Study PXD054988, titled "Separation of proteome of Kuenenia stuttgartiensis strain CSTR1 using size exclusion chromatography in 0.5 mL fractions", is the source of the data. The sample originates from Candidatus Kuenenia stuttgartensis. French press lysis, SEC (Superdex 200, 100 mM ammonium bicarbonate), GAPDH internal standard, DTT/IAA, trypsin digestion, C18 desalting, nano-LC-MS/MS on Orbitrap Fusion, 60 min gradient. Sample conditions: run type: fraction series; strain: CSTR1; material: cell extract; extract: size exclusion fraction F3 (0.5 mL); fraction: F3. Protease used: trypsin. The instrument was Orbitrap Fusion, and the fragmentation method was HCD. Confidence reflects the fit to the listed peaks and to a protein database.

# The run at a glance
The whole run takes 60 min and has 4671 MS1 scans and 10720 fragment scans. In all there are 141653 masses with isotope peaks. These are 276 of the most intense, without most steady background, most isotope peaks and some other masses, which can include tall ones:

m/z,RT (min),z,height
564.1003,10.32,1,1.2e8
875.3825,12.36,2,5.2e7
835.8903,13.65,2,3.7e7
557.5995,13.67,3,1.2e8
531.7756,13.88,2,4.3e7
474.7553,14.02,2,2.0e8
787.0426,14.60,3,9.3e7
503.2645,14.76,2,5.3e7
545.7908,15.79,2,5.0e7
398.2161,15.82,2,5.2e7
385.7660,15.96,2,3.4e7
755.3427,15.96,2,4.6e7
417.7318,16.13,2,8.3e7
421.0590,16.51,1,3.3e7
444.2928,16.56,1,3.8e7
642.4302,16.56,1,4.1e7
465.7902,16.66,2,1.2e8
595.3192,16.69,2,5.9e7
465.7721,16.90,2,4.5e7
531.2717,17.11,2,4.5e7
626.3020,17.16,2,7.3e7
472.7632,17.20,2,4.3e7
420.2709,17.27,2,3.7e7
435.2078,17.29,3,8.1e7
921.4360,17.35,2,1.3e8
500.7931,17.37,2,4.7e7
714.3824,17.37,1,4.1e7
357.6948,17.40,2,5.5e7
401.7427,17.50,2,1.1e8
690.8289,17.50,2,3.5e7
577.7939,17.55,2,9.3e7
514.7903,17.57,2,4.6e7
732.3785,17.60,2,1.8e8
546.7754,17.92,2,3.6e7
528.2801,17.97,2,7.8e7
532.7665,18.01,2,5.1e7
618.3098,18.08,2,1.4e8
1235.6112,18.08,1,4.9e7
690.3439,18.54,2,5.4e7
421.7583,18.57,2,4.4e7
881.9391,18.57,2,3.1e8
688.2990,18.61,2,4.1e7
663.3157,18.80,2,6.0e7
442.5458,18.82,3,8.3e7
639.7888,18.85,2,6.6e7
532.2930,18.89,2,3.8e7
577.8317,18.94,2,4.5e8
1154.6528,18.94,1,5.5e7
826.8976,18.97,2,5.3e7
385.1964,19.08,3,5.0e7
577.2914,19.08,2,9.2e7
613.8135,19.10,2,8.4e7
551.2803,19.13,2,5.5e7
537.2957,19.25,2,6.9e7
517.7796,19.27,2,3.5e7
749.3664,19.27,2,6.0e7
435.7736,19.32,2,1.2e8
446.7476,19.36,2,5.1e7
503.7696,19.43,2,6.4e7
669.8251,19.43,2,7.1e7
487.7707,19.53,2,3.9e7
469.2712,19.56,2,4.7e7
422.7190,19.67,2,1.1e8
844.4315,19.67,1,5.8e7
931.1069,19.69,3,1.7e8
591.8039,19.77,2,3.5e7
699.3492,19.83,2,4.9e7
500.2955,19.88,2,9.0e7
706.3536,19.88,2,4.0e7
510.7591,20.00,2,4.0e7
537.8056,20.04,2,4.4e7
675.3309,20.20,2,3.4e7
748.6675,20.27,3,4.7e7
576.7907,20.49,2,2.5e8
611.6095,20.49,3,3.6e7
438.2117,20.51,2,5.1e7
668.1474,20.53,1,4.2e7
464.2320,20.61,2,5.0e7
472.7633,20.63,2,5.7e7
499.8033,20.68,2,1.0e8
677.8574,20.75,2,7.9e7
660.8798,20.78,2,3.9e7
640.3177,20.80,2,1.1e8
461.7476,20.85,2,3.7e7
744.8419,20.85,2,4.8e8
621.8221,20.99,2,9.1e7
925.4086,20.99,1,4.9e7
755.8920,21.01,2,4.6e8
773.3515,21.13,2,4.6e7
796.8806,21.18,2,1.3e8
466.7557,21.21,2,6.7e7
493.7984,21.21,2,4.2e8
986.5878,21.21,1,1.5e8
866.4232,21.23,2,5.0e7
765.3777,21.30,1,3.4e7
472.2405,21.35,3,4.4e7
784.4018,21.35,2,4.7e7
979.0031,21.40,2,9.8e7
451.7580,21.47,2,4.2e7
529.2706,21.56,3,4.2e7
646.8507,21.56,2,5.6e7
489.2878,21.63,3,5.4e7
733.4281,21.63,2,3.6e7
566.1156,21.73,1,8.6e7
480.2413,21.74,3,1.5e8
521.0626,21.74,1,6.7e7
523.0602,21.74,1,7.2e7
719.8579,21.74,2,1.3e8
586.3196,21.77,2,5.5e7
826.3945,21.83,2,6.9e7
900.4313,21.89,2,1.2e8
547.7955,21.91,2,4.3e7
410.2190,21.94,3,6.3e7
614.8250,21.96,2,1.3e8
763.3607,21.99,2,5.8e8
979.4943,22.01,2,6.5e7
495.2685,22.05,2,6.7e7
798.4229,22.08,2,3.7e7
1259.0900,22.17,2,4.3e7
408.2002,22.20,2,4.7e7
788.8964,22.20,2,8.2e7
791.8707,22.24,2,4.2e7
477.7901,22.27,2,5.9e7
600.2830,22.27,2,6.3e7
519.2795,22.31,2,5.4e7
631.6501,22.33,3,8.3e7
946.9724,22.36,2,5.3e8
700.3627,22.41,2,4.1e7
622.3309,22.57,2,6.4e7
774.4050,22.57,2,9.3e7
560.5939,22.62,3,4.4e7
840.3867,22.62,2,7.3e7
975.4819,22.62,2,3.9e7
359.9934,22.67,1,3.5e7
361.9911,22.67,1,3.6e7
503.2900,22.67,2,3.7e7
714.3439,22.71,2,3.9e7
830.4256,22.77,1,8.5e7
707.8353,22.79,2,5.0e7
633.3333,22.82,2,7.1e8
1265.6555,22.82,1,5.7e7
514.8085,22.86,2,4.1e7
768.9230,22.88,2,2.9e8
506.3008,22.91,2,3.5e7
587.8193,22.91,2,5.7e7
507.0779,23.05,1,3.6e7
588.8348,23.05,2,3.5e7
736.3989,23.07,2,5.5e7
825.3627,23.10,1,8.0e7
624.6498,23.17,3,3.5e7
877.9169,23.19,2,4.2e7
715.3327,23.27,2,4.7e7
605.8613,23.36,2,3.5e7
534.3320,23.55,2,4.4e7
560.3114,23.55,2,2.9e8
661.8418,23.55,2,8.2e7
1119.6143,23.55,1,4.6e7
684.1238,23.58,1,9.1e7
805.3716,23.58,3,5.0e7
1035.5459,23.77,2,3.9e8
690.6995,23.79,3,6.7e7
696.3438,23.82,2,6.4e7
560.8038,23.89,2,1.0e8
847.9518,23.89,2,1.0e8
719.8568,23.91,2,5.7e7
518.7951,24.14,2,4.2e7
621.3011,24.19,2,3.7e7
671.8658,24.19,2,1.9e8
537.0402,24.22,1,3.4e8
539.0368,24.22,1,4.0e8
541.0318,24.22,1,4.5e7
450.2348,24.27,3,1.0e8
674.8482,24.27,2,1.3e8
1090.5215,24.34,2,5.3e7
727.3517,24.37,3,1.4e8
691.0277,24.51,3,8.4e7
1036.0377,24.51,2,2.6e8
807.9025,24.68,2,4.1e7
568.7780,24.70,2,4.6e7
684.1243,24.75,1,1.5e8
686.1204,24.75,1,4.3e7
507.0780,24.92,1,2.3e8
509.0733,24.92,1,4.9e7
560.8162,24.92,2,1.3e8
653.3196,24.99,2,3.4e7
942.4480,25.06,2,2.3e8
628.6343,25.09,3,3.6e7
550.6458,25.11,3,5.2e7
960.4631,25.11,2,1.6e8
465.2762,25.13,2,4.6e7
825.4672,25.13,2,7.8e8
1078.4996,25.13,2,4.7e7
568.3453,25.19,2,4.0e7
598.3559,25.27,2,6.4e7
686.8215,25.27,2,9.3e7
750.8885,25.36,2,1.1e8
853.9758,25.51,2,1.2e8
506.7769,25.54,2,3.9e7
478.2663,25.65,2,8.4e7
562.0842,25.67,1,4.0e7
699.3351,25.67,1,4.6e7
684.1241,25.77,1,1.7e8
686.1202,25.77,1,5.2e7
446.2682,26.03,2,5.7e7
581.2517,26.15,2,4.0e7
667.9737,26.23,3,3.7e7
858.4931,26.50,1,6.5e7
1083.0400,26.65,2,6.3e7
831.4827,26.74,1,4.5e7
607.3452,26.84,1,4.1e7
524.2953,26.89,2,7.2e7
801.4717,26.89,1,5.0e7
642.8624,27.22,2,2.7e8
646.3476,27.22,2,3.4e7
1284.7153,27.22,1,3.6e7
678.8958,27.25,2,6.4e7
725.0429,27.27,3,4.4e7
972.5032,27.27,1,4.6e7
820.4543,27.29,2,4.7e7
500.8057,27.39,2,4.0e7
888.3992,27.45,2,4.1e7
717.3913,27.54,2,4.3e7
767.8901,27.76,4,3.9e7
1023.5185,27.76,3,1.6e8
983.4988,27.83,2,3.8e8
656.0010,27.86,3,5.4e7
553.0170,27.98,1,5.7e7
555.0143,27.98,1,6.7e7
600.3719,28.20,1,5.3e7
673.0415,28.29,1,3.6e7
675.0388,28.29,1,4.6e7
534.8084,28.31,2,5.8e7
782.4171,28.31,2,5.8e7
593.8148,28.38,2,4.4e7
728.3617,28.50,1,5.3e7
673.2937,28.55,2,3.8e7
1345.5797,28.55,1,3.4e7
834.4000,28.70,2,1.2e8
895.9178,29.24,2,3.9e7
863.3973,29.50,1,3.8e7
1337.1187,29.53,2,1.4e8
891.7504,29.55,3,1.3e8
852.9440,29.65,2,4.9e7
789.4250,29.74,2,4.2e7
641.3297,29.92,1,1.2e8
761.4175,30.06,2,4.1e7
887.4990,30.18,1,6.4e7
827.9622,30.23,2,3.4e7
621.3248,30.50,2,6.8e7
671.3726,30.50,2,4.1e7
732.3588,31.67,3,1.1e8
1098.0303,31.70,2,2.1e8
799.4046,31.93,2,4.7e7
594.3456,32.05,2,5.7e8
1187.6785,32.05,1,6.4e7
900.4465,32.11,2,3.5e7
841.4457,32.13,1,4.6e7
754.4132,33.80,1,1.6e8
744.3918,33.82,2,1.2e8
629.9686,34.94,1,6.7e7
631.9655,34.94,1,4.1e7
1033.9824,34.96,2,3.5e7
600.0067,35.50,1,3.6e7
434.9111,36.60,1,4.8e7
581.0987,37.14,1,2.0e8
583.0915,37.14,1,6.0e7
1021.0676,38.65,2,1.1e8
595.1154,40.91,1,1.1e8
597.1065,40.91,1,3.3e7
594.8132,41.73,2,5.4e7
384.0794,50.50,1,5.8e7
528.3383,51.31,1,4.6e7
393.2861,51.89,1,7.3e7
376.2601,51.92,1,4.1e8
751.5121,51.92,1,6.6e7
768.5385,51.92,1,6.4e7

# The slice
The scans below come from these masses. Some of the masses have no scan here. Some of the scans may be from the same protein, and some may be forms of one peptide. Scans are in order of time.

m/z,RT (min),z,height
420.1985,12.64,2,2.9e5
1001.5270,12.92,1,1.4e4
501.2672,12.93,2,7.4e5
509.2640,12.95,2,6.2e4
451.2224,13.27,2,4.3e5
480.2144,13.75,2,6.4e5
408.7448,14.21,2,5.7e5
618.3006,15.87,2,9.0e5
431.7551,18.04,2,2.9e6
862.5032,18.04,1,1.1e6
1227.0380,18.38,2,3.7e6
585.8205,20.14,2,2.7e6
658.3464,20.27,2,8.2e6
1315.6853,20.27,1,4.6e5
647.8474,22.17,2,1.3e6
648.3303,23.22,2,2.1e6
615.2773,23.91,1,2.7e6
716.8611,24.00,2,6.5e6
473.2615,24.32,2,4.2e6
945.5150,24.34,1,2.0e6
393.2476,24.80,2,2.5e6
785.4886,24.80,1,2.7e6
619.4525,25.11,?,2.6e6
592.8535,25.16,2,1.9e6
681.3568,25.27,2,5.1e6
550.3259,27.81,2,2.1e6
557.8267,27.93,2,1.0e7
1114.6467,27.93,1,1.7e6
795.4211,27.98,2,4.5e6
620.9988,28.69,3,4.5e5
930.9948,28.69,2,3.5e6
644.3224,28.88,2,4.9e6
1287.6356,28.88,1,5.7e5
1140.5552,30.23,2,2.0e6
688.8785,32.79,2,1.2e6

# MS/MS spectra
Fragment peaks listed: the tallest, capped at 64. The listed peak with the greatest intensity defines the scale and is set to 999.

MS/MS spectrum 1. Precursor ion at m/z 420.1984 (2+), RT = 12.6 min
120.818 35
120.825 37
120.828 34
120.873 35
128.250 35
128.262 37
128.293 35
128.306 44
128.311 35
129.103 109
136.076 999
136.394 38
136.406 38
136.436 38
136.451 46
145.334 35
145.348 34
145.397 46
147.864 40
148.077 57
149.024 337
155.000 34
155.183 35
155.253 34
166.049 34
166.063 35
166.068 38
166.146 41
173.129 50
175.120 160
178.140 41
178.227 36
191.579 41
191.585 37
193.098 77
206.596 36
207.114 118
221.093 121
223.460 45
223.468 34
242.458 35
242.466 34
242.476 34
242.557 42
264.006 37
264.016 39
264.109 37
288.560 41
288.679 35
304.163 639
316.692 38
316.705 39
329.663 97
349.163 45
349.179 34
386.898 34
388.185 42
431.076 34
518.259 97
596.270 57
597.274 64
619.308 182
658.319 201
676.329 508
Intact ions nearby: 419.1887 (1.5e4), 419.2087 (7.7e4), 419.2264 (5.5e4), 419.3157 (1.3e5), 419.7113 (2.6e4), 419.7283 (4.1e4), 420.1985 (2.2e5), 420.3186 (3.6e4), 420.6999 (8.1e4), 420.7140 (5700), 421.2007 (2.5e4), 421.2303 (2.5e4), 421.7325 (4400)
Assignments: {"Imm-Y": 136.076, "y2": 304.163, "y6": 676.329, "y6-H2O": 658.319, "y5": 619.308, "y1": 175.120, "b2": 221.093, "y4": 518.259, "y6-H2O++": 329.663, "a2": 193.098}
Putative peptide: YGTVDER, probability 0.95
Source protein: Uncharacterized protein (KsCSTR_41600, Q1PXL4, Kuenenia stuttgartiensis)

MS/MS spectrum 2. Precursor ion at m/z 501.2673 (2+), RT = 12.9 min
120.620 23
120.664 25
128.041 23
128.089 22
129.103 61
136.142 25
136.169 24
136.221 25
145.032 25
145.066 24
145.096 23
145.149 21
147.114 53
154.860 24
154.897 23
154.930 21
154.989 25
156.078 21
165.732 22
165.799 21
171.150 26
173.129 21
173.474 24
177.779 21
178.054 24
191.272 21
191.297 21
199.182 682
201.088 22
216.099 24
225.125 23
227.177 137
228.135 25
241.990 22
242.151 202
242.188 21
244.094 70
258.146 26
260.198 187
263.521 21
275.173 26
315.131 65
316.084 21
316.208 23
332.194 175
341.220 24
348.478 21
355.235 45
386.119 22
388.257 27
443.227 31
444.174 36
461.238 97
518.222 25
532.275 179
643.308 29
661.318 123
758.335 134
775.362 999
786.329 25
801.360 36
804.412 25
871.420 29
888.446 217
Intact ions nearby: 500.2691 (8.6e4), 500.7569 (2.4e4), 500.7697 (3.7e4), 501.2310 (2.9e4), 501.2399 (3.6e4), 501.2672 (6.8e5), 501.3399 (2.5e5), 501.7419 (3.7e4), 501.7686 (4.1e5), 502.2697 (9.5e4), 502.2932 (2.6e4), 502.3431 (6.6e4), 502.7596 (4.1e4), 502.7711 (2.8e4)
Assignments: {"y7": 775.362, "a2": 199.182, "y8": 888.446, "y5": 532.275, "y3": 332.194, "b2": 227.177, "y7-NH3": 758.335, "y6": 661.318, "y4": 461.238, "internal NE": 244.094, "internal NEA": 315.131, "y1-H2O": 129.103, "y1": 147.114, "internal NEAE": 444.174, "y4-H2O": 443.227, "y6-H2O": 643.308, "y8-NH3": 871.420, "y2-NH3": 258.146, "y2": 275.173, "internal IN": 228.135, "internal NE-CO": 216.099, "b3": 341.220, "internal EA": 201.088}
Putative peptide: IINEAEGQK, probability 0.99
Source protein: Protein HflK (hflK, A0A2C9CGU0, Kuenenia stuttgartiensis)

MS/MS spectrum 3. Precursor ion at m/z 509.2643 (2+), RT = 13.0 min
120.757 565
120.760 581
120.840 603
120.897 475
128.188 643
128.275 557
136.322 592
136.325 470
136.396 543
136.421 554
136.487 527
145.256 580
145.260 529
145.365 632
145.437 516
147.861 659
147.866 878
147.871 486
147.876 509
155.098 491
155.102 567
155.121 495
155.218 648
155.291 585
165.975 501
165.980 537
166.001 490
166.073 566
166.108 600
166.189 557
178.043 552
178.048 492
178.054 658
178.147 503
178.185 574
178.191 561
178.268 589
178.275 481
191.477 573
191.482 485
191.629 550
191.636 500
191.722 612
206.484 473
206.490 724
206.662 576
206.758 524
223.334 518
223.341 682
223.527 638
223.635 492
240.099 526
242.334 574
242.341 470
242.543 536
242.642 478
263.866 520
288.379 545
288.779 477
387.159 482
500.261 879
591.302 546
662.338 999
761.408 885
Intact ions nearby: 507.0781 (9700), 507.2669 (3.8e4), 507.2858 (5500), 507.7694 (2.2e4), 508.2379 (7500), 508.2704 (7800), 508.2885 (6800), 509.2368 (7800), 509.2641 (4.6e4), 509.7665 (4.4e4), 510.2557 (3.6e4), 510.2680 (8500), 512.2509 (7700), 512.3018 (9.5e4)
Assignments: {"y6": 662.338, "y7": 761.408, "prec-H2O++": 500.261, "y5": 591.302, "b2-NH3": 240.099}
Putative peptide: QQVADTVEK, probability 0.50; else something else, probability 0.50
Source protein: Putative enzyme (KsCSTR_12630, A0A2C9CHR5, Kuenenia stuttgartiensis), if the peptide is right

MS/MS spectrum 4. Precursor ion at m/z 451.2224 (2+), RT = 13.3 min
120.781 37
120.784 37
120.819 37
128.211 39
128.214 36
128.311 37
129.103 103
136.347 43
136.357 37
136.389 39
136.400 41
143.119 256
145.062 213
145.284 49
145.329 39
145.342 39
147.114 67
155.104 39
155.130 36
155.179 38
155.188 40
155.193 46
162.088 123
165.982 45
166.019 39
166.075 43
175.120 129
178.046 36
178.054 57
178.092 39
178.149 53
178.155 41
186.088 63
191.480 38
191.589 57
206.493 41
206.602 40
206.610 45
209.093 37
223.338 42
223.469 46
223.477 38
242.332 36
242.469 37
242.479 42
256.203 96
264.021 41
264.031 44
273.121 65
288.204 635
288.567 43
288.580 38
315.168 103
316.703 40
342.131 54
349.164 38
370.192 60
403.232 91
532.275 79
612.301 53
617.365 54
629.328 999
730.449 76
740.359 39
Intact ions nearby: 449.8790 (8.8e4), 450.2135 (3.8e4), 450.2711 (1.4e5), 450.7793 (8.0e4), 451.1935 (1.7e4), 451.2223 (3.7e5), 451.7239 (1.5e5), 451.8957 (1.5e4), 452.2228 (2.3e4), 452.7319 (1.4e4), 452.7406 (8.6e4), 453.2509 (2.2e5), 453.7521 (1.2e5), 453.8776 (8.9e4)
Assignments: {"y5": 629.328, "y2": 288.204, "b2": 145.062, "y1": 175.120, "y5++": 315.168, "y3": 403.232, "y4": 532.275, "b3": 273.121, "internal GQ": 186.088, "y6-H2O++": 370.192, "internal PED": 342.131, "y5-NH3": 612.301, "y6-NH3": 740.359}
Putative peptide: SGQPEDLR, probability 0.99
Source protein: Uncharacterized protein (KsCSTR_41600, Q1PXL4, Kuenenia stuttgartiensis)

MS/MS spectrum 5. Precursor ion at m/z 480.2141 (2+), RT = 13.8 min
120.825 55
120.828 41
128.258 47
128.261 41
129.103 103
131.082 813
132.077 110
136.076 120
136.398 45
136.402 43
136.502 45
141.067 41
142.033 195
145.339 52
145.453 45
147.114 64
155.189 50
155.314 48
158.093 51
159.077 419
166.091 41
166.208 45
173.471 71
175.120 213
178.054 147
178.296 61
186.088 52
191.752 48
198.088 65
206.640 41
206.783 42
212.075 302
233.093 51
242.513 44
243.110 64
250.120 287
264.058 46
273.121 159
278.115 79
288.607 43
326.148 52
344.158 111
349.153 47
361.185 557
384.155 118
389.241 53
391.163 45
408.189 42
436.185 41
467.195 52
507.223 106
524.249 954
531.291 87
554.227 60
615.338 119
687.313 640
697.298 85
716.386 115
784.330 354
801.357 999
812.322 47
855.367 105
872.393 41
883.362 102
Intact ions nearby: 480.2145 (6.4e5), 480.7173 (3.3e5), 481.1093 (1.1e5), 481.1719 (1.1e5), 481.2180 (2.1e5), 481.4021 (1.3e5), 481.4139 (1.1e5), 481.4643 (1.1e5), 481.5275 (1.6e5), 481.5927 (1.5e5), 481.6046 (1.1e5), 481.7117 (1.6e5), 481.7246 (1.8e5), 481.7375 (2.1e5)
Assignments: {"y6": 801.357, "y4": 524.249, "a2": 131.082, "y5": 687.313, "y3": 361.185, "b2": 159.077, "y6-NH3": 784.330, "internal NY-CO": 250.120, "y1": 175.120, "b3": 273.121, "Imm-Y": 136.076, "internal YYG": 384.155, "y5++": 344.158, "y4-NH3": 507.223, "y7-NH3": 855.367, "internal NY": 278.115, "internal AN": 186.088, "y1-NH3": 158.093, "internal ANY": 349.153, "a4": 408.189, "b2-H2O": 141.067, "b4": 436.185, "y7": 872.393}
Putative peptide: SANYYGER, probability 0.99
Source protein: Uncharacterized protein (KsCSTR_41600, Q1PXL4, Kuenenia stuttgartiensis)

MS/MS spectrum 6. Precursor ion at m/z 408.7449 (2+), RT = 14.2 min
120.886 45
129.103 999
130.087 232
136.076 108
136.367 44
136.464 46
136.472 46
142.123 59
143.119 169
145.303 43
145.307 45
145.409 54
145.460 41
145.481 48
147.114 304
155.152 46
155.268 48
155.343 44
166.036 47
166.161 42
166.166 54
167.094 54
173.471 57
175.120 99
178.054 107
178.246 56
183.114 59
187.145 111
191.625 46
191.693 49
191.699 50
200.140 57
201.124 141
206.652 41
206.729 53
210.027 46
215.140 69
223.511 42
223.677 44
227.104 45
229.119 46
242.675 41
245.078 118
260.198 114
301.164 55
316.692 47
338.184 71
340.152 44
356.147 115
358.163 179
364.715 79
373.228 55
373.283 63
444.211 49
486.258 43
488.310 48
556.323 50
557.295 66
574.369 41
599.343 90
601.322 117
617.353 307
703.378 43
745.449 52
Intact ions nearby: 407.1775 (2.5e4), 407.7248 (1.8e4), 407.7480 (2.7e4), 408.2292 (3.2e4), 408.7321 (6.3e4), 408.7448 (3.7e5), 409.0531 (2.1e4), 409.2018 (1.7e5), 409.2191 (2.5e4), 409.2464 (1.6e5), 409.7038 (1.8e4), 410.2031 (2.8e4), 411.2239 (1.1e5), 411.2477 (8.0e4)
Assignments: {"y1-H2O": 129.103, "y5": 617.353, "y1": 147.114, "y1-NH3": 130.087, "internal EDL": 358.163, "y2": 260.198, "y5-H2O": 599.343, "y6-NH3++": 364.715, "b5": 557.295, "y3": 373.283, "b2-NH3": 183.114, "b2": 200.140, "y6++": 373.228, "y6": 745.449, "b4": 444.211, "y4": 488.310, "internal EDL-H2O": 340.152, "internal KEDL": 486.258}
Putative peptide: AKEDLIK, probability 0.99
Source protein: Uncharacterized protein (KsCSTR_41600, Q1PXL4, Kuenenia stuttgartiensis)

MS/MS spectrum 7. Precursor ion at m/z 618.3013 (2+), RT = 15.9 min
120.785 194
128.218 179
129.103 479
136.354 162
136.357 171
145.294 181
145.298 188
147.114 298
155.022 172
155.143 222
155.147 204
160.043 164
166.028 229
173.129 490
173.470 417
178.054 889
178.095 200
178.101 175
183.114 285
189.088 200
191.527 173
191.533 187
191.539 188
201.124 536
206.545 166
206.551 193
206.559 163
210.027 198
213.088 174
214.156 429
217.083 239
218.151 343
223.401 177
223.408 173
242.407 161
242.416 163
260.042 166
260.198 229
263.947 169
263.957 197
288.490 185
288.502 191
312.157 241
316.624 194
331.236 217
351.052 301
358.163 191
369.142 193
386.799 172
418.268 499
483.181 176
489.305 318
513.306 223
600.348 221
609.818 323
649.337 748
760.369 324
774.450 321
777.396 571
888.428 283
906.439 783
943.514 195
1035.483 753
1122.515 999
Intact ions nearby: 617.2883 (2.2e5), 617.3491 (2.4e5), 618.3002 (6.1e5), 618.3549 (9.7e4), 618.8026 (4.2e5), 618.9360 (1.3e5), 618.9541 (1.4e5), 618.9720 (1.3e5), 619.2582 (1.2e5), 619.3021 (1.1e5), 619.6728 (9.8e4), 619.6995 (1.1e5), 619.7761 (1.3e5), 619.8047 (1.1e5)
Assignments: {"y10": 1122.515, "y8": 906.439, "y9": 1035.483, "y6": 649.337, "y7": 777.396, "b2": 201.124, "y4": 418.268, "a2": 173.129, "y1-H2O": 129.103, "y2": 218.151, "y7-NH3": 760.369, "y5": 489.305, "y1": 147.114, "b2-H2O": 183.114, "y8-H2O": 888.428, "b3-H2O": 312.157, "internal SE": 217.083, "y3": 331.236, "internal SE-CO": 189.088}
Putative peptide: LSEEQC[Carbamidomethyl]ASLAK, probability 0.99
Source protein: Uncharacterized protein (KsCSTR_41600, Q1PXL4, Kuenenia stuttgartiensis)

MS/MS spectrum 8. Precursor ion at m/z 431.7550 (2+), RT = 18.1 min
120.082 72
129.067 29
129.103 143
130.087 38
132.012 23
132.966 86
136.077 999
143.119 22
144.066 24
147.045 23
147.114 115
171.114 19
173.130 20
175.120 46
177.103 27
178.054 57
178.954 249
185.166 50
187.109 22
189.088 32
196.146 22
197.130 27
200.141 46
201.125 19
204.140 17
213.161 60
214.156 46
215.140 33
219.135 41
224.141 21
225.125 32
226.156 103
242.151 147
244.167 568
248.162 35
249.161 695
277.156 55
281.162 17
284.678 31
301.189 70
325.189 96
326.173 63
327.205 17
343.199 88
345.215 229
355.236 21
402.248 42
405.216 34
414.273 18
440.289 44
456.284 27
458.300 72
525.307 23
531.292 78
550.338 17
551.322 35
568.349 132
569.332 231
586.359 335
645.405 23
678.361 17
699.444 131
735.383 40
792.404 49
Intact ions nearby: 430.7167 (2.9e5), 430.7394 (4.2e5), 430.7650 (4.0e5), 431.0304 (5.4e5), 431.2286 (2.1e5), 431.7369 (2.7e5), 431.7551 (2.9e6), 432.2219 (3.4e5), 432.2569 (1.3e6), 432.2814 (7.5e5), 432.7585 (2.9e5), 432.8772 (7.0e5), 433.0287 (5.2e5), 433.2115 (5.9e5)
Assignments: {"Imm-Y": 136.077, "a2": 249.161, "y2": 244.167, "y5": 586.359, "y5-NH3": 569.332, "y3": 345.215, "internal IQ": 242.151, "y1-H2O": 129.103, "y5-H2O": 568.349, "y6": 699.444, "y1": 147.114, "y2-H2O": 226.156, "internal QIT-H2O": 325.189, "internal QIT": 343.199, "y4": 458.300, "b2": 277.156, "internal IQ-CO": 214.156, "y4-H2O": 440.289, "y1-NH3": 130.087, "b3": 405.216, "internal IT": 215.140, "y5-H2O++": 284.678, "internal IT-H2O": 197.130, "internal IQIT": 456.284, "internal IQI": 355.236, "y3-H2O": 327.205}
Putative peptide: YIQITPK, probability 0.99
Source protein: Uncharacterized protein (KsCSTR_41600, Q1PXL4, Kuenenia stuttgartiensis)

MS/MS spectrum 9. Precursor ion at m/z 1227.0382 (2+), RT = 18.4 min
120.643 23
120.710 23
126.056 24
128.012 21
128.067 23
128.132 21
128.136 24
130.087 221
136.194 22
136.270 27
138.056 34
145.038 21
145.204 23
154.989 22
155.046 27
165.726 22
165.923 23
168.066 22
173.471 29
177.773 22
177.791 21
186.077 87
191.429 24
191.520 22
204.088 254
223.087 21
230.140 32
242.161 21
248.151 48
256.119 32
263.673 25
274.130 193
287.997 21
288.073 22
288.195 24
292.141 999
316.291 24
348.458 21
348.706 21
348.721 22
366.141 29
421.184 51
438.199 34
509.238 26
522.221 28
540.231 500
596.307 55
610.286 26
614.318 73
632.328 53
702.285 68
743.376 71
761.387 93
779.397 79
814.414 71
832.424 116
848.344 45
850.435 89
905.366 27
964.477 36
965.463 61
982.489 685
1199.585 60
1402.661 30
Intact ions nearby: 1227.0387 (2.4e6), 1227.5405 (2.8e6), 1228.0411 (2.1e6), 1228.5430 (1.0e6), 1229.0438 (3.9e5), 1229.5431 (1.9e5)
Assignments: no ion series assigned
Putative peptide: unassigned

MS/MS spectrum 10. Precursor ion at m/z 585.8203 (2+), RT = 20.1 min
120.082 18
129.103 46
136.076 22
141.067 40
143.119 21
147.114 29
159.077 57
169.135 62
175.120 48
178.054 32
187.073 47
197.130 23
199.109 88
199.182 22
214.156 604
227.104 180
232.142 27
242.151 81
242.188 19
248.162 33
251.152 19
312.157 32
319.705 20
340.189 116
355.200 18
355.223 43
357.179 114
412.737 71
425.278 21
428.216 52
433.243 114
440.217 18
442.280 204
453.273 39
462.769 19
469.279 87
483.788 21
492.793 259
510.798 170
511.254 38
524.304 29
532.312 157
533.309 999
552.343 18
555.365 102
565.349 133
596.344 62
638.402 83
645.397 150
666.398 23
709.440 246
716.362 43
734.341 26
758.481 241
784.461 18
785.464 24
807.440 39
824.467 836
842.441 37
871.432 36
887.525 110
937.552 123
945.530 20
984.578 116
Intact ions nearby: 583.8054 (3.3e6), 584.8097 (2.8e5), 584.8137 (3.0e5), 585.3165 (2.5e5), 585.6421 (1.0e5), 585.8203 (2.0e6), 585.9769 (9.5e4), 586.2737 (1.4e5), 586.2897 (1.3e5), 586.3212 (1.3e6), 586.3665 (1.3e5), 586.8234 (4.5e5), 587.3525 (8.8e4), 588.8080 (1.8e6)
Assignments: {"y9++": 492.793, "y7": 758.481, "y5": 532.312, "y6": 645.397, "y9": 984.578, "internal PEL": 340.189, "y4": 433.243, "y8": 887.525, "a2": 159.077, "b2": 187.073, "y1-H2O": 129.103, "internal PELI": 453.273, "y2": 248.162, "y1": 147.114, "y9-H2O++": 483.788, "internal PELIV": 552.343}
Putative peptide: GEPELIVGQTK, probability 0.99
Source protein: Uncharacterized protein (KsCSTR_41600, Q1PXL4, Kuenenia stuttgartiensis)

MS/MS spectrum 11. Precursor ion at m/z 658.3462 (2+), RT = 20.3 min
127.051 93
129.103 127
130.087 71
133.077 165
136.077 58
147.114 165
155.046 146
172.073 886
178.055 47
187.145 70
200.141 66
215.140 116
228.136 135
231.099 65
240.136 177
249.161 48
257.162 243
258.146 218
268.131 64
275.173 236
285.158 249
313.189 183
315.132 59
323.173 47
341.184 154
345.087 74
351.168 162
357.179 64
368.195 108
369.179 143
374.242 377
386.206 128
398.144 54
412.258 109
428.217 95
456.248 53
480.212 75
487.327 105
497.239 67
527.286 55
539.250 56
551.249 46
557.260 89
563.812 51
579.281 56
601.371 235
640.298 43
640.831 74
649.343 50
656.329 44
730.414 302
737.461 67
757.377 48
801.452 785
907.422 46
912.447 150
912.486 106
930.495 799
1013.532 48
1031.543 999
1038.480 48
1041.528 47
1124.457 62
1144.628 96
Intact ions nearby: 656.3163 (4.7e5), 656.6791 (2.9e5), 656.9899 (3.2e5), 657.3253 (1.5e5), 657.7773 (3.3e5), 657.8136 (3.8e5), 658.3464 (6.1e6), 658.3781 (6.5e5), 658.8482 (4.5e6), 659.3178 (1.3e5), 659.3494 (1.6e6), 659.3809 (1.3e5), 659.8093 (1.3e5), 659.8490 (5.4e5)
Assignments: {"y9": 1031.543, "b2": 172.073, "y8": 930.495, "y7": 801.452, "y3": 374.242, "y6": 730.414, "b3": 285.158, "a3": 257.162, "y2": 275.173, "y5": 601.371, "y2-NH3": 258.146, "y1": 147.114, "b2-NH3": 155.046, "b4-NH3": 369.179, "internal NL": 228.136, "b4": 386.206, "y1-H2O": 129.103, "internal LT": 215.140, "b4-H2O": 368.195, "y8-H2O": 912.486, "y4": 487.327, "y10": 1144.628, "internal AENI": 428.217, "y1-NH3": 130.087, "internal LT-CO": 187.145, "b5-H2O": 497.239, "internal NL-CO": 200.141, "internal TE": 231.099, "b3-NH3": 268.131, "internal ENI": 357.179, "internal AEN": 315.132, "internal ENIV": 456.248, "y10-H2O++": 563.812, "prec-H2O++": 649.343, "y9-H2O": 1013.532, "b10": 1041.528}
Putative peptide: GNLTEAENIVQK, probability 0.99
Source protein: Uncharacterized protein (KsCSTR_41600, Q1PXL4, Kuenenia stuttgartiensis)

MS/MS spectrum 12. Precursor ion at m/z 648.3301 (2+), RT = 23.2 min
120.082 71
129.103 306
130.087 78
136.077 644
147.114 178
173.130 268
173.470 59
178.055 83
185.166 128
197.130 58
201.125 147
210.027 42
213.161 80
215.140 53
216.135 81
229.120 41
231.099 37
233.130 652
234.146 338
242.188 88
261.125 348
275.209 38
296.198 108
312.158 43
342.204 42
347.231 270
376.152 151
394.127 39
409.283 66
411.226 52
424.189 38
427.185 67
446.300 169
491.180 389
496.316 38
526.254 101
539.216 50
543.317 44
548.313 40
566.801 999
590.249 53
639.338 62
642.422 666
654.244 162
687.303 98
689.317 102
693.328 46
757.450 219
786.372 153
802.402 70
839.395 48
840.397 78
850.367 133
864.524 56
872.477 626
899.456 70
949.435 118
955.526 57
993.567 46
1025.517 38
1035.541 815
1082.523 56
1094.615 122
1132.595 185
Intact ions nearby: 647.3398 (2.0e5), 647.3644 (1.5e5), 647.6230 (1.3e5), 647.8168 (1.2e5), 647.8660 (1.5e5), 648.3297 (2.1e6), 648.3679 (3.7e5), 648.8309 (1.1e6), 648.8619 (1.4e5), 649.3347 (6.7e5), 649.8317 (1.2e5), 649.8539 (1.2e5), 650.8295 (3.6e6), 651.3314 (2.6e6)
Assignments: {"y10++": 566.801, "y9": 1035.541, "y6": 642.422, "a2": 233.130, "Imm-Y": 136.077, "y8": 872.477, "internal PYDD": 491.180, "b2": 261.125, "y2": 234.146, "y1-H2O": 129.103, "y3": 347.231, "internal LS-CO": 173.130, "y7": 757.450, "y10": 1132.595, "y1": 147.114, "y4": 446.300, "b5": 654.244, "internal PYD": 376.152, "internal LS": 201.125, "b7": 850.367, "internal VL-CO": 185.166, "b8": 949.435, "internal PVV": 296.198, "internal PYDDPV": 687.303, "y2-H2O": 216.135, "internal VL": 213.161, "y1-NH3": 130.087, "internal DDPV": 427.185, "internal PVVL": 409.283, "internal PV": 197.130, "internal DPVV": 411.226, "b4": 539.216, "internal DPV": 312.158, "internal YDD": 394.127, "internal PVVLS": 496.316, "b3": 424.189}
Putative peptide: YPYDDPVVLSK, probability 0.99
Source protein: Similar to Na(+)-translocating NADH-quinone reductase subunit A (NqrA, Q1Q240, Kuenenia stuttgartiensis)

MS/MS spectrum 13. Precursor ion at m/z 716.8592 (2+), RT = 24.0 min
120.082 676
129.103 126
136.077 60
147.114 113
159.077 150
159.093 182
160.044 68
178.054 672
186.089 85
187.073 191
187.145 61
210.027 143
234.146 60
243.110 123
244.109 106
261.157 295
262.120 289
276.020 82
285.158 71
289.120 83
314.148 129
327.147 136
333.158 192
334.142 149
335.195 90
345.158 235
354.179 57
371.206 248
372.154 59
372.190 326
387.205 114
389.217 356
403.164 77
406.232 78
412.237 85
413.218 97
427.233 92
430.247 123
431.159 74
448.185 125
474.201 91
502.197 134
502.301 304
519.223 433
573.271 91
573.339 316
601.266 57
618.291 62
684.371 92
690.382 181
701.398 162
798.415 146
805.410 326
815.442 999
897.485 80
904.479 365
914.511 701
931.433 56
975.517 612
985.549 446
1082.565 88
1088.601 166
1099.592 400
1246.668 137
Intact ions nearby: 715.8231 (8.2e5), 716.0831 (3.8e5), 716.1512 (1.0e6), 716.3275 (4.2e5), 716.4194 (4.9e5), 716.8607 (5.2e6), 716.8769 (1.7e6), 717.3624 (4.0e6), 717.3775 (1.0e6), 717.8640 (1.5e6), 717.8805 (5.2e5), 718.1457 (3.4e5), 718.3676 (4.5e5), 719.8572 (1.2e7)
Assignments: {"y7": 815.442, "y8": 914.511, "Imm-F": 120.082, "y9": 985.549, "b5": 519.223, "y10": 1099.592, "y3": 389.217, "y3-NH3": 372.190, "y5": 573.339, "y4": 502.301, "y2": 261.157, "internal FN": 262.120, "y3-H2O": 371.206, "internal AFN": 333.158, "b2": 187.073, "y6": 701.398, "a2": 159.077, "b3": 334.142, "y7-NH3": 798.415, "y11": 1246.668, "b5-NH3": 502.197, "internal NQA": 314.148, "y1-H2O": 129.103, "b4": 448.185, "internal NQ": 243.110, "y1": 147.114, "internal AVNQ": 413.218, "y6-NH3": 684.371, "internal NQAI": 427.233, "y10-NH3": 1082.565, "internal NA": 186.089, "y8-NH3": 897.485, "b4-NH3": 431.159, "internal NAV": 285.158, "b6": 618.291, "b6-NH3": 601.266, "b9": 931.433}
Putative peptide: DAFNAVNQAIQNK, probability 0.99
Source protein: Protein HflK (hflK, A0A2C9CGU0, Kuenenia stuttgartiensis)

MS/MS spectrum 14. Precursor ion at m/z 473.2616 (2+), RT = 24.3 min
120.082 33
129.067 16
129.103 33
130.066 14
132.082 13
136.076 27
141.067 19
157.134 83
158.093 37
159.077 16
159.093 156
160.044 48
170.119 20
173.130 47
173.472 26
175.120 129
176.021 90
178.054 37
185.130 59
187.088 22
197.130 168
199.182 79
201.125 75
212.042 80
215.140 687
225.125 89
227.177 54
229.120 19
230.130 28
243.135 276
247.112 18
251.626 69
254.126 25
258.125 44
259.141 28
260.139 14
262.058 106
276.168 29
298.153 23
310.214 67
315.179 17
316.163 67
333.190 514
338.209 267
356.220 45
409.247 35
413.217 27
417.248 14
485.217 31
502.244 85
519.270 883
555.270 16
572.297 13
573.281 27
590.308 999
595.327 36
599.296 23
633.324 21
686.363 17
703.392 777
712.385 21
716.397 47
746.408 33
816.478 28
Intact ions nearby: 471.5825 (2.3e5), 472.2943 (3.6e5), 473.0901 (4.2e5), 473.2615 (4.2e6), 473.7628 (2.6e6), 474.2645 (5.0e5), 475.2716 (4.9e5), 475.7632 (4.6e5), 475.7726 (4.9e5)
Assignments: {"y5": 590.308, "y4": 519.270, "y6": 703.392, "a2": 215.140, "y3": 333.190, "b2": 243.135, "b3-H2O": 338.209, "Imm-W": 159.093, "y1": 175.120, "b2-H2O": 225.125, "y4-NH3": 502.244, "internal LA-CO": 157.134, "internal LL-CO": 199.182, "y4-NH3++": 251.626, "y3-NH3": 316.163, "internal LA": 185.130, "internal LL": 227.177, "b3": 356.220, "internal AW": 258.125, "y1-NH3": 158.093, "b5-H2O": 595.327, "b4-H2O": 409.247, "y2": 276.168, "internal AW-CO": 230.130, "y2-NH3": 259.141, "y7": 816.478, "y5-NH3": 573.281, "internal GT-H2O": 141.067, "y6-NH3": 686.363, "y3-H2O": 315.179, "internal GT": 159.077, "y4++": 260.139, "y5-H2O": 572.297}
Putative peptide: ELLAWGTR, probability 0.99
Source protein: Uncharacterized protein (KsCSTR_41600, Q1PXL4, Kuenenia stuttgartiensis)

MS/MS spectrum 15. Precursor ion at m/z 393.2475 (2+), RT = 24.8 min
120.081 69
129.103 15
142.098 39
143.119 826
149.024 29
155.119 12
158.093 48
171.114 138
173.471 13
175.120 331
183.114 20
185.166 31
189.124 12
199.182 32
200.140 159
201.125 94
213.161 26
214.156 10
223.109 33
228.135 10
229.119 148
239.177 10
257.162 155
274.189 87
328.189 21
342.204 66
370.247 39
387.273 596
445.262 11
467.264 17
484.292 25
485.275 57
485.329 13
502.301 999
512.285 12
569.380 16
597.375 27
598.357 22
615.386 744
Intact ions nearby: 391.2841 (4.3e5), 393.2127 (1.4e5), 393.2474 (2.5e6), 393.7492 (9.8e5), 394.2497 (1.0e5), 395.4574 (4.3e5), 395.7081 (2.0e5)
Assignments: {"y4": 502.301, "a2": 143.119, "y5": 615.386, "y3": 387.273, "y1": 175.120, "y2-NH3": 257.162, "internal ID": 229.119, "b2": 171.114, "internal ID-CO": 201.125, "y2": 274.189, "internal LID": 342.204, "y4-NH3": 485.275, "y1-NH3": 158.093, "y3-NH3": 370.247, "internal IV-CO": 185.166, "y5-H2O": 597.375, "internal IV": 213.161, "y4-H2O": 484.292, "y5-NH3": 598.357, "internal DIV": 328.189}
Putative peptide: GLIDIVR, probability 0.99
Source protein: Elongation factor G (fusA, Q1Q141, Kuenenia stuttgartiensis)

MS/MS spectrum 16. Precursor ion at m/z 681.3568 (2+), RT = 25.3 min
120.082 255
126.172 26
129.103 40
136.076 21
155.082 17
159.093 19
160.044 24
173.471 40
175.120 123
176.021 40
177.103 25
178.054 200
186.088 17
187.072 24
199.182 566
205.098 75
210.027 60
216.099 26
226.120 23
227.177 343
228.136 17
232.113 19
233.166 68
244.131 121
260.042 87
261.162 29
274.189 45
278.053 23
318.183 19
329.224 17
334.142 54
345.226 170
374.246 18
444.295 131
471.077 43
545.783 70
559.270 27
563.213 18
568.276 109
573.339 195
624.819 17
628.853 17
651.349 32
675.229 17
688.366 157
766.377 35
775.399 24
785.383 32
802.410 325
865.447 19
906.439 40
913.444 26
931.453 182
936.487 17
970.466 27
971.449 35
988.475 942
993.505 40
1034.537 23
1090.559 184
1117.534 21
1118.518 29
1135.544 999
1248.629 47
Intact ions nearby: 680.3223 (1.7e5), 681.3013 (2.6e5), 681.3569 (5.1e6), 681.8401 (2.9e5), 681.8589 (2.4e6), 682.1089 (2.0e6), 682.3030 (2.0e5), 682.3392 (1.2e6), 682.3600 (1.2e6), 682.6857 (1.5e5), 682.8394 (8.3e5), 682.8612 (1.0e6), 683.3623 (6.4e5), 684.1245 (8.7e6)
Assignments: {"y10": 1135.544, "y9": 988.475, "a2": 199.182, "b2": 227.177, "y7": 802.410, "Imm-F": 120.082, "y5": 573.339, "y8": 931.453, "y3": 345.226, "y6": 688.366, "y4": 444.295, "y1": 175.120, "y10++": 568.276, "internal FG": 205.098, "internal LF-CO": 233.166, "internal FGE": 334.142, "y11": 1248.629, "y2": 274.189, "y9-NH3": 971.449, "y7-NH3": 785.383, "internal LF": 261.162, "y10-NH3": 1118.518, "y9-H2O": 970.466, "y10-H2O++": 559.270, "y8-H2O": 913.444, "internal FG-CO": 177.103, "internal GE": 187.072, "y10-H2O": 1117.534, "internal LFG": 318.183, "b3": 374.246, "y11++": 624.819}
Putative peptide: LLFGENDEVAVR, probability 0.99
Source protein: Exported protein (KsCSTR_07840, Q1PZG0, Kuenenia stuttgartiensis)

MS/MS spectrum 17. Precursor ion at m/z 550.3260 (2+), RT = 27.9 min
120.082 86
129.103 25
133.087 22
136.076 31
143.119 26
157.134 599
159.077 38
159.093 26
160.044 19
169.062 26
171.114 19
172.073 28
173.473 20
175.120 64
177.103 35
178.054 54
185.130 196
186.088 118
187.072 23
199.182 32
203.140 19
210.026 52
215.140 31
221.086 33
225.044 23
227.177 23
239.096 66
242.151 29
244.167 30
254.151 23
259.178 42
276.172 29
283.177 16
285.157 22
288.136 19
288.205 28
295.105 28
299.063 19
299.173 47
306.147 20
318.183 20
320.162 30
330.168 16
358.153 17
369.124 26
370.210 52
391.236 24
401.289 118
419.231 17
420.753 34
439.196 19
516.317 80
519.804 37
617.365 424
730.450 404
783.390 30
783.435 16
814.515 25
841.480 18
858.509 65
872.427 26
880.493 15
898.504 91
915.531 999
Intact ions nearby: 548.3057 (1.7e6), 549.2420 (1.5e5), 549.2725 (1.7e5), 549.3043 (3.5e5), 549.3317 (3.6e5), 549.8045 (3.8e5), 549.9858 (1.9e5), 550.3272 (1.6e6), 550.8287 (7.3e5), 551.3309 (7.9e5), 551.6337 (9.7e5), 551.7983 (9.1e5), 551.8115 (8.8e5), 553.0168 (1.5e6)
Assignments: {"y8": 915.531, "a2": 157.134, "y5": 617.365, "y6": 730.450, "b2": 185.130, "internal GQ": 186.088, "y3": 401.289, "y8-NH3": 898.504, "y4": 516.317, "y7": 858.509, "y1": 175.120, "b4": 370.210, "internal IGQ": 299.173, "y7-H2O++": 420.753, "internal LL-CO": 199.182, "internal IT": 215.140, "b3": 242.151, "y2": 288.205, "internal IG-CO": 143.119, "internal LL": 227.177, "internal IG": 171.114, "y7-NH3": 841.480, "internal ITD": 330.168}
Putative peptide: AIGQITDLLR, probability 0.99
Source protein: Putative membrane protein (KsCSTR_03990, Q1PXS6, Kuenenia stuttgartiensis)

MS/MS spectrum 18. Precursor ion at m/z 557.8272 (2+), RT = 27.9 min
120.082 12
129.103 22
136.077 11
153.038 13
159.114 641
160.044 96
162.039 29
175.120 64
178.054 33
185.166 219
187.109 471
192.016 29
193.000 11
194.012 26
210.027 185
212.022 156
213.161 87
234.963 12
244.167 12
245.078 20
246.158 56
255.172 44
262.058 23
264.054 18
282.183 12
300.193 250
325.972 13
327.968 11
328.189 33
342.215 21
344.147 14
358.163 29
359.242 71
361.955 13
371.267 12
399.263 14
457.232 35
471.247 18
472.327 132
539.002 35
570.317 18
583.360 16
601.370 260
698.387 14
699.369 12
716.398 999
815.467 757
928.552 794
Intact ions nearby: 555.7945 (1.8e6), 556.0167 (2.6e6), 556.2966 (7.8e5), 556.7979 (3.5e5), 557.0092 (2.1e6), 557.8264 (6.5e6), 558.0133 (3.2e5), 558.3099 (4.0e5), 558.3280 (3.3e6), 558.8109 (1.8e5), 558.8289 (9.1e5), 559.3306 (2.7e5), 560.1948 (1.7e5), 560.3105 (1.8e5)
Assignments: {"y6": 716.398, "y8": 928.552, "y7": 815.467, "a2": 159.114, "b2": 187.109, "y5": 601.370, "b3": 300.193, "internal VL-CO": 185.166, "y4": 472.327, "internal VL": 213.161, "y3": 359.242, "y1": 175.120, "y2": 246.158, "internal LVDE": 457.232, "internal LVD": 328.189, "internal DEI": 358.163, "y3-NH3": 342.215, "internal DE": 245.078, "internal DEIL": 471.247, "y5-H2O": 583.360, "y6-H2O": 698.387, "internal VDE": 344.147, "b4": 399.263, "y6-NH3": 699.369, "a4": 371.267, "b3-H2O": 282.183}
Putative peptide: SVLVDEILAR, probability 0.99
Source protein: Uncharacterized protein (KsCSTR_41600, Q1PXL4, Kuenenia stuttgartiensis)

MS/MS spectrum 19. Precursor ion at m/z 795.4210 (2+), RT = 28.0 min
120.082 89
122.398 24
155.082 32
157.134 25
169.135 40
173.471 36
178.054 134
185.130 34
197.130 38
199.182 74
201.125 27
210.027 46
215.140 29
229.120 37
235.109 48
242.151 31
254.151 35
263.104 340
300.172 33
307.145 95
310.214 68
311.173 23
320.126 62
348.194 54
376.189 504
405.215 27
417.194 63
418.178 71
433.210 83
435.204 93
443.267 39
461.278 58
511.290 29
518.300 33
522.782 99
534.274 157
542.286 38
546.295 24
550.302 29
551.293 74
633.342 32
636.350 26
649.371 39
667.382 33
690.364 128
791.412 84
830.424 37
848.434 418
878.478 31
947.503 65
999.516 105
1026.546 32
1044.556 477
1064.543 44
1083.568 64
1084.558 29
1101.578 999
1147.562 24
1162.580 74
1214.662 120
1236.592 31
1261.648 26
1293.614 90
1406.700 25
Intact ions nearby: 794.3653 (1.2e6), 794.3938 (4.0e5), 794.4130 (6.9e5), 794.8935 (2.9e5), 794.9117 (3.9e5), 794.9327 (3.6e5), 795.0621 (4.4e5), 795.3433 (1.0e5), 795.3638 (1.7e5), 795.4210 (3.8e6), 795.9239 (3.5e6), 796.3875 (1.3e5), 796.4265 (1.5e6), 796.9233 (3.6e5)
Assignments: {"y11": 1101.578, "b3": 376.189, "y10": 1044.556, "y8": 848.434, "b2": 263.104, "y4": 534.274, "y6": 690.364, "y12": 1214.662, "y10++": 522.782, "y2": 307.145, "y3": 435.204, "Imm-F": 120.082, "y7": 791.412, "y11++": 551.293, "y3-NH3": 418.178, "y9": 947.503, "y11-H2O": 1083.568, "y3-H2O": 417.194, "a3": 348.194, "a2": 235.109, "internal PV-CO": 169.135, "y11-H2O++": 542.286, "internal PV": 197.130, "internal DL": 229.120, "y8-H2O": 830.424, "internal GPV": 254.151, "a5": 518.300, "y5": 633.342, "y10-H2O": 1026.546, "internal GP": 155.082, "y11-NH3": 1084.558, "internal PVGTGV": 511.290, "internal DL-CO": 201.125, "b5": 546.295, "internal GPVG": 311.173}
Putative peptide: FDLIGPVGTGVVQC[Carbamidomethyl]K, probability 0.99
Source protein: Uncharacterized protein (KsCSTR_41600, Q1PXL4, Kuenenia stuttgartiensis)

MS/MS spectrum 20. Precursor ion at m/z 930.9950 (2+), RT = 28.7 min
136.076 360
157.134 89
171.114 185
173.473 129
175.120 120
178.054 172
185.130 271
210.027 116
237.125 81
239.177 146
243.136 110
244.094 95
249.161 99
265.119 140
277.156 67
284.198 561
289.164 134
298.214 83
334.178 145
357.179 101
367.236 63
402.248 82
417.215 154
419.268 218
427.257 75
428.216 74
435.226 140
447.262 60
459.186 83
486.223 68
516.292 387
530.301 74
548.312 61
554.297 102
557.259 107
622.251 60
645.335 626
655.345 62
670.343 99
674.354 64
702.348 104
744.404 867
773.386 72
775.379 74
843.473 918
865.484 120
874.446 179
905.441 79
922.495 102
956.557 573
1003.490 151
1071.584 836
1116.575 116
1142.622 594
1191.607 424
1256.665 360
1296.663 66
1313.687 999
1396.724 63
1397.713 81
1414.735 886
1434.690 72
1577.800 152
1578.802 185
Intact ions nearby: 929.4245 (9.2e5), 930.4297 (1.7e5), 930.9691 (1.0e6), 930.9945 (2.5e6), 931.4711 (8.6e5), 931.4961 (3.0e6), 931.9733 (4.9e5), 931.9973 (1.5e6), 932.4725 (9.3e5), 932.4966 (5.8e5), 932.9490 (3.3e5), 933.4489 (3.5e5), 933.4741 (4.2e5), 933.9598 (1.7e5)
Assignments: {"y12": 1313.687, "y7": 843.473, "y13": 1414.735, "y6": 744.404, "y9": 1071.584, "y5": 645.335, "y10": 1142.622, "y8": 956.557, "b3": 284.198, "y4": 516.292, "Imm-Y": 136.076, "y11": 1256.665, "a4": 419.268, "b2": 171.114, "y14 13C": 1578.802, "y14": 1577.800, "internal GLY": 334.178, "internal YT": 265.119, "internal GLYT": 435.226, "y2": 289.164, "y1": 175.120, "b7-NH3": 702.348, "prec-NH3++": 922.495, "internal ENL": 357.179, "internal LY-CO": 249.161, "internal EN": 244.094, "y3": 402.248, "internal YT-CO": 237.125, "y13-NH3": 1397.713, "b9": 905.441, "internal DIVV": 427.257, "b5-H2O": 530.301, "b8-NH3": 773.386, "internal LY": 277.156, "y12-NH3": 1296.663, "y13-H2O": 1396.724, "b5": 548.312, "b4": 447.262}
Putative peptide: IGLYTGNADIVVENLNR, probability 0.99
Source protein: Uncharacterized protein (KsCSTR_41600, Q1PXL4, Kuenenia stuttgartiensis)

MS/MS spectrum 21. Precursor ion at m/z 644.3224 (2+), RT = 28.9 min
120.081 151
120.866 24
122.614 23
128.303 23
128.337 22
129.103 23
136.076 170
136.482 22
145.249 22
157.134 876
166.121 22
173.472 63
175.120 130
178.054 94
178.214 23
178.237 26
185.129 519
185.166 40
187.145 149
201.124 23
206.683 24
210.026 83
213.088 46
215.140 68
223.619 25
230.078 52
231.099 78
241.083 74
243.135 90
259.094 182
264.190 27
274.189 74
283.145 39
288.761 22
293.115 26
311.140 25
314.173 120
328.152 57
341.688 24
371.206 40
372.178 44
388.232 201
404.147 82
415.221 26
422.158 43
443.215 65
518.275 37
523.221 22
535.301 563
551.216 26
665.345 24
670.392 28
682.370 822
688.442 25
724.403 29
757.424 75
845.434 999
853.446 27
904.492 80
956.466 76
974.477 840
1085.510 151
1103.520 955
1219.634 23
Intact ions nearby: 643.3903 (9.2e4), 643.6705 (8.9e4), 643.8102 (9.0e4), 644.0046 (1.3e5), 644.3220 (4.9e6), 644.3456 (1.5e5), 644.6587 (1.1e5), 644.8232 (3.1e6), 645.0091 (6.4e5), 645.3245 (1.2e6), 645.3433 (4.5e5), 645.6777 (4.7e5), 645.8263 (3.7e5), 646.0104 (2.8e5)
Assignments: {"y6": 845.434, "y8": 1103.520, "a2": 157.134, "y7": 974.477, "y5": 682.370, "y4": 535.301, "b2": 185.129, "y3": 388.232, "internal EE": 259.094, "Imm-Y": 136.076, "Imm-F": 120.081, "y8-H2O": 1085.510, "y1": 175.120, "b3": 314.173, "internal LE": 243.135, "internal EEY-H2O": 404.147, "internal EE-CO": 231.099, "y7-H2O": 956.466, "internal EE-H2O": 241.083, "y2": 274.189, "internal LE-CO": 215.140, "b4": 443.215, "internal LEE": 372.178, "internal EEY": 422.158, "y3-NH3": 371.206, "internal YF-CO": 283.145, "y4-NH3": 518.275, "internal EY": 293.115, "a4": 415.221, "internal YF": 311.140, "y5-NH3": 665.345, "y5++": 341.688}
Putative peptide: ALEEYFFNVR, probability 0.99
Source protein: Protein HflK (hflK, A0A2C9CGU0, Kuenenia stuttgartiensis)

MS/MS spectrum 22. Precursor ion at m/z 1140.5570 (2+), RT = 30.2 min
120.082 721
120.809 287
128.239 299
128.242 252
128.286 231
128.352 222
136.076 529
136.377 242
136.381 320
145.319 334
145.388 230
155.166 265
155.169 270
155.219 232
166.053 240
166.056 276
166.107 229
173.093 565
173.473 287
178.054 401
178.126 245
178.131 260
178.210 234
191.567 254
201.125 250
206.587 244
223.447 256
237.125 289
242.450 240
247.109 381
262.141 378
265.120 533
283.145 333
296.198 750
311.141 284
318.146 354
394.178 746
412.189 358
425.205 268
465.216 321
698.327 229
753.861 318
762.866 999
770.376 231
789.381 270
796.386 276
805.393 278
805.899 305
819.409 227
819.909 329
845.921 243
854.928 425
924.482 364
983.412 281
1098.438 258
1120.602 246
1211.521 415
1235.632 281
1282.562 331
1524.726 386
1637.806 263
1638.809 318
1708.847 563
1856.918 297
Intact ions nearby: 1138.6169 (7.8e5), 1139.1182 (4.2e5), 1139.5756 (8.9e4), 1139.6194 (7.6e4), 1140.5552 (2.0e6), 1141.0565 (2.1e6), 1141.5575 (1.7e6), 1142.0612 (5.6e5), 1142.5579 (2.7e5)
Assignments: {"b15++": 762.866, "b3-H2O": 296.198, "internal FYT-H2O": 394.178, "Imm-F": 120.082, "b17": 1708.847, "Imm-Y": 136.076, "b17++": 854.928, "b15": 1524.726, "y3": 262.141, "b9": 924.482, "internal FYT": 412.189, "b16++ 13C": 819.909, "b15-H2O++": 753.861, "b16 13C": 1638.809, "b12": 1235.632, "y4": 425.205, "b16": 1637.806, "b2": 201.125, "b11": 1120.602, "b17-H2O++": 845.921, "b16++": 819.409}
Putative peptide: VTLIDGSTHPVDSSDLAFYTAA, probability 0.90
Source protein: Elongation factor G (fusA, Q1Q141, Kuenenia stuttgartiensis)

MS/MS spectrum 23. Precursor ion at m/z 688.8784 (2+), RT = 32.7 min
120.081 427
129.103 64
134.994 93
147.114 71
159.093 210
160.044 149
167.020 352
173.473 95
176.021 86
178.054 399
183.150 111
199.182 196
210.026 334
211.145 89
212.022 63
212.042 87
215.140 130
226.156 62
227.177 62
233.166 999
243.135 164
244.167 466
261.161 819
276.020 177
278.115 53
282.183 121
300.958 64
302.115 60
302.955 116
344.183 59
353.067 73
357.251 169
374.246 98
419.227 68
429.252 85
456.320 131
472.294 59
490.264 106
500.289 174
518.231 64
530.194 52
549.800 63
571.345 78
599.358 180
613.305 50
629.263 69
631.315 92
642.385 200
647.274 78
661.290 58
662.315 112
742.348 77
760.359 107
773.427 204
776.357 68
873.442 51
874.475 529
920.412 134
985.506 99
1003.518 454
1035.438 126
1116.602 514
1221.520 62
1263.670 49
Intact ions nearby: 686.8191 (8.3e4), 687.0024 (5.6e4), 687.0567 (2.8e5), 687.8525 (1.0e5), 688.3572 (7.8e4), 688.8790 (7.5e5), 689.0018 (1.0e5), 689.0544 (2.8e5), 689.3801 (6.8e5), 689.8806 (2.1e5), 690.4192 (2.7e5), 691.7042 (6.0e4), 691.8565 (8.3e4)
Assignments: {"a2": 233.166, "b2": 261.161, "y8": 874.475, "y10": 1116.602, "y2": 244.167, "y9": 1003.518, "Imm-F": 120.081, "y7": 773.427, "y6": 642.385, "y3": 357.251, "internal LE": 243.135, "y4": 456.320, "internal LE-CO": 215.140, "internal LP-CO": 183.150, "y9-H2O": 985.506, "b3": 374.246, "internal LP": 211.145, "y5": 571.345, "y1": 147.114, "y1-H2O": 129.103, "y10-H2O++": 549.800, "y2-H2O": 226.156, "internal LET": 344.183, "y11": 1263.670}
Putative peptide: LFLETMADVLPK, probability 0.99
Source protein: Protein HflK (hflK, A0A2C9CGU0, Kuenenia stuttgartiensis)

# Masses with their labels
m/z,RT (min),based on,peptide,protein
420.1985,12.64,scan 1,YGTVDER,Uncharacterized protein (Q1PXL4)
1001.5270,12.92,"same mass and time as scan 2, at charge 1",IINEAEGQK,hflK
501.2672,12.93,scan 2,IINEAEGQK,hflK
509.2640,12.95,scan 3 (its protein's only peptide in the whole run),QQVADTVEK (uncertain),"Putative enzyme (A0A2C9CHR5), if the peptide is right (rests on one peptide)"
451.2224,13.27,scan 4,SGQPEDLR,Uncharacterized protein (Q1PXL4)
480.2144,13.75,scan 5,SANYYGER,Uncharacterized protein (Q1PXL4)
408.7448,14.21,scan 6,AKEDLIK,Uncharacterized protein (Q1PXL4)
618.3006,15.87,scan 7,LSEEQC[Carbamidomethyl]ASLAK,Uncharacterized protein (Q1PXL4)
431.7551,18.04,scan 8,YIQITPK,Uncharacterized protein (Q1PXL4)
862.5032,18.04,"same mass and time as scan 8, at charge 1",YIQITPK,Uncharacterized protein (Q1PXL4)
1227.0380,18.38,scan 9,unknown,-
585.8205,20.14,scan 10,GEPELIVGQTK,Uncharacterized protein (Q1PXL4)
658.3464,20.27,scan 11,GNLTEAENIVQK,Uncharacterized protein (Q1PXL4)
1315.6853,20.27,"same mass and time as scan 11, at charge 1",GNLTEAENIVQK,Uncharacterized protein (Q1PXL4)
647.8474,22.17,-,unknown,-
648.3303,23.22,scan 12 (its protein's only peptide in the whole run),YPYDDPVVLSK,NqrA (rests on one peptide)
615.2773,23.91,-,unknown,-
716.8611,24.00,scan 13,DAFNAVNQAIQNK,hflK
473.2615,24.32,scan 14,ELLAWGTR,Uncharacterized protein (Q1PXL4)
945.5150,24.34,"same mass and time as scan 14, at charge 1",ELLAWGTR,Uncharacterized protein (Q1PXL4)
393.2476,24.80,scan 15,GLIDIVR,fusA
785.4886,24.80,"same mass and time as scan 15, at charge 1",GLIDIVR,fusA
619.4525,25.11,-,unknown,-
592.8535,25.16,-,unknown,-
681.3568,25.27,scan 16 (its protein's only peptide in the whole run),LLFGENDEVAVR,Exported protein (Q1PZG0) (rests on one peptide)
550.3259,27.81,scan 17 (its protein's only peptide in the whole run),AIGQITDLLR,Putative membrane protein (Q1PXS6) (rests on one peptide)
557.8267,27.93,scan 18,SVLVDEILAR,Uncharacterized protein (Q1PXL4)
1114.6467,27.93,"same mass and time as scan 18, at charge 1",SVLVDEILAR,Uncharacterized protein (Q1PXL4)
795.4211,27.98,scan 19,FDLIGPVGTGVVQC[Carbamidomethyl]K,Uncharacterized protein (Q1PXL4)
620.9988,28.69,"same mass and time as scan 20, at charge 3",IGLYTGNADIVVENLNR,Uncharacterized protein (Q1PXL4)
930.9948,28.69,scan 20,IGLYTGNADIVVENLNR,Uncharacterized protein (Q1PXL4)
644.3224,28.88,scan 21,ALEEYFFNVR,hflK
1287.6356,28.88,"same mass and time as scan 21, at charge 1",ALEEYFFNVR,hflK
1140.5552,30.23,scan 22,VTLIDGSTHPVDSSDLAFYTAA,fusA
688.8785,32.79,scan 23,LFLETMADVLPK,hflK

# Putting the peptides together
- Scans 1, 4, 5, 6, 7, 8, 10, 11, 14, 18, 19 and 20: 12 peptides of Uncharacterized protein (KsCSTR_41600, Q1PXL4, Kuenenia stuttgartiensis). These scans cover residues 72-96, 133-157, 204-221, 238-249, 310-317, 321-328, 489-495, 581-591 and 644-650 of its 1383 residues.
- Scans 2, 13, 21 and 23: 4 peptides of Protein HflK (hflK, A0A2C9CGU0, Kuenenia stuttgartiensis). These scans cover residues 139-148, 219-231, 234-242 and 296-307 of its 334 residues.
- Scans 15 and 22: 2 peptides of Elongation factor G (fusA, Q1Q141, Kuenenia stuttgartiensis). These scans cover residues 170-176 and 562-583 of its 685 residues.